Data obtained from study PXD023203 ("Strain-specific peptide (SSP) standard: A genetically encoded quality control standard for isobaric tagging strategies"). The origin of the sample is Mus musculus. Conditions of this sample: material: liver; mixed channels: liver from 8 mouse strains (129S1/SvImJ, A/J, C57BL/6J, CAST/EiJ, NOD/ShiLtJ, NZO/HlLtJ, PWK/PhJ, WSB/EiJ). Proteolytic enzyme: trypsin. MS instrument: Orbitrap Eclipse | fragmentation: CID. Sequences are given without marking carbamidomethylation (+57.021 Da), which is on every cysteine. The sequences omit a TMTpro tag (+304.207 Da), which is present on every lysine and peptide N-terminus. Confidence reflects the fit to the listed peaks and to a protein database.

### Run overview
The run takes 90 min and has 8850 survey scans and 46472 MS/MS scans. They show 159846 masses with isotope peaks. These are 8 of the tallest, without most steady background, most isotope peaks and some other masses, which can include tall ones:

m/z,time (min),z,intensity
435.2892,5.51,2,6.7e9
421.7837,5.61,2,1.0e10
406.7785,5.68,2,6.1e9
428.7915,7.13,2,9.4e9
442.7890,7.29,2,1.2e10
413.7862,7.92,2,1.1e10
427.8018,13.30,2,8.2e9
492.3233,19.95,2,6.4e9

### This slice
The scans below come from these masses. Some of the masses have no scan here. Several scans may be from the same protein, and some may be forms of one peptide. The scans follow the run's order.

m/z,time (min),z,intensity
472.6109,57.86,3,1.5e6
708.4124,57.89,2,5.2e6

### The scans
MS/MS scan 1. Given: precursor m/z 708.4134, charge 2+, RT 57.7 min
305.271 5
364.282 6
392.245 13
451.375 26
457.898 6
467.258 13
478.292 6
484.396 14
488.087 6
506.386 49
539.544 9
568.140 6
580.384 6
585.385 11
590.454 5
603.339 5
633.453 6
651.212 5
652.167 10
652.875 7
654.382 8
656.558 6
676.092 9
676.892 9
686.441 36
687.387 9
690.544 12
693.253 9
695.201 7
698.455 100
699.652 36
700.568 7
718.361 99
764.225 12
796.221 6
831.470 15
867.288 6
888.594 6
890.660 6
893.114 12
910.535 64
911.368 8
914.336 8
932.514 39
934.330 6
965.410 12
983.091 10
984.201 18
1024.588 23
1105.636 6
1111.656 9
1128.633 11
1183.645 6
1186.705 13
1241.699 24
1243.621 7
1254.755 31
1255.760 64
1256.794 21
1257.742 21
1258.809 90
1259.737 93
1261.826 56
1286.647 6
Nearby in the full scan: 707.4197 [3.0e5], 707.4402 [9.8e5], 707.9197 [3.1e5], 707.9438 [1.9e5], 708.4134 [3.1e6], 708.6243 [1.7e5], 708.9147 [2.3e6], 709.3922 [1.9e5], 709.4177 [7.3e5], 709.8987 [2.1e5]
Assignment: SNPDITPVLR
Probability: 0.99
From: Estradiol 17-beta-dehydrogenase 2 (Hsd17b2, P51658)
Fragment matches:
305.271 5 none
364.282 6 none
392.245 13 b1+
451.375 26 none
457.898 6 none
467.258 13 none
478.292 6 a2+
484.396 14 none
488.087 6 none
506.386 49 none
539.544 9 none
568.140 6 none
580.384 6 none
585.385 11 y5+
590.454 5 none
603.339 5 b3+
633.453 6 none
651.212 5 none
652.167 10 none
652.875 7 none
654.382 8 none
656.558 6 none
676.092 9 none
676.892 9 none
686.441 36 none
687.387 9 none
690.544 12 none
693.253 9 none
695.201 7 none
698.455 100 y6+
699.652 36 none
700.568 7 none
718.361 99 b4+
764.225 12 none
796.221 6 none
831.470 15 b5+
867.288 6 none
888.594 6 none
890.660 6 none
893.114 12 none
910.535 64 y8+
911.368 8 none
914.336 8 none
932.514 39 b6+
934.330 6 none
965.410 12 none
983.091 10 none
984.201 18 none
1024.588 23 y9+
1105.636 6 none
1111.656 9 none
1128.633 11 b8+
1183.645 6 none
1186.705 13 none
1241.699 24 b9+
1243.621 7 none
1254.755 31 none
1255.760 64 none
1256.794 21 none
1257.742 21 none
1258.809 90 none
1259.737 93 none
1261.826 56 none
1286.647 6 none

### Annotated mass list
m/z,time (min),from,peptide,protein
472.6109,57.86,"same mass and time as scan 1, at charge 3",SNPDITPVLR,Hsd17b2
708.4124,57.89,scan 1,SNPDITPVLR,Hsd17b2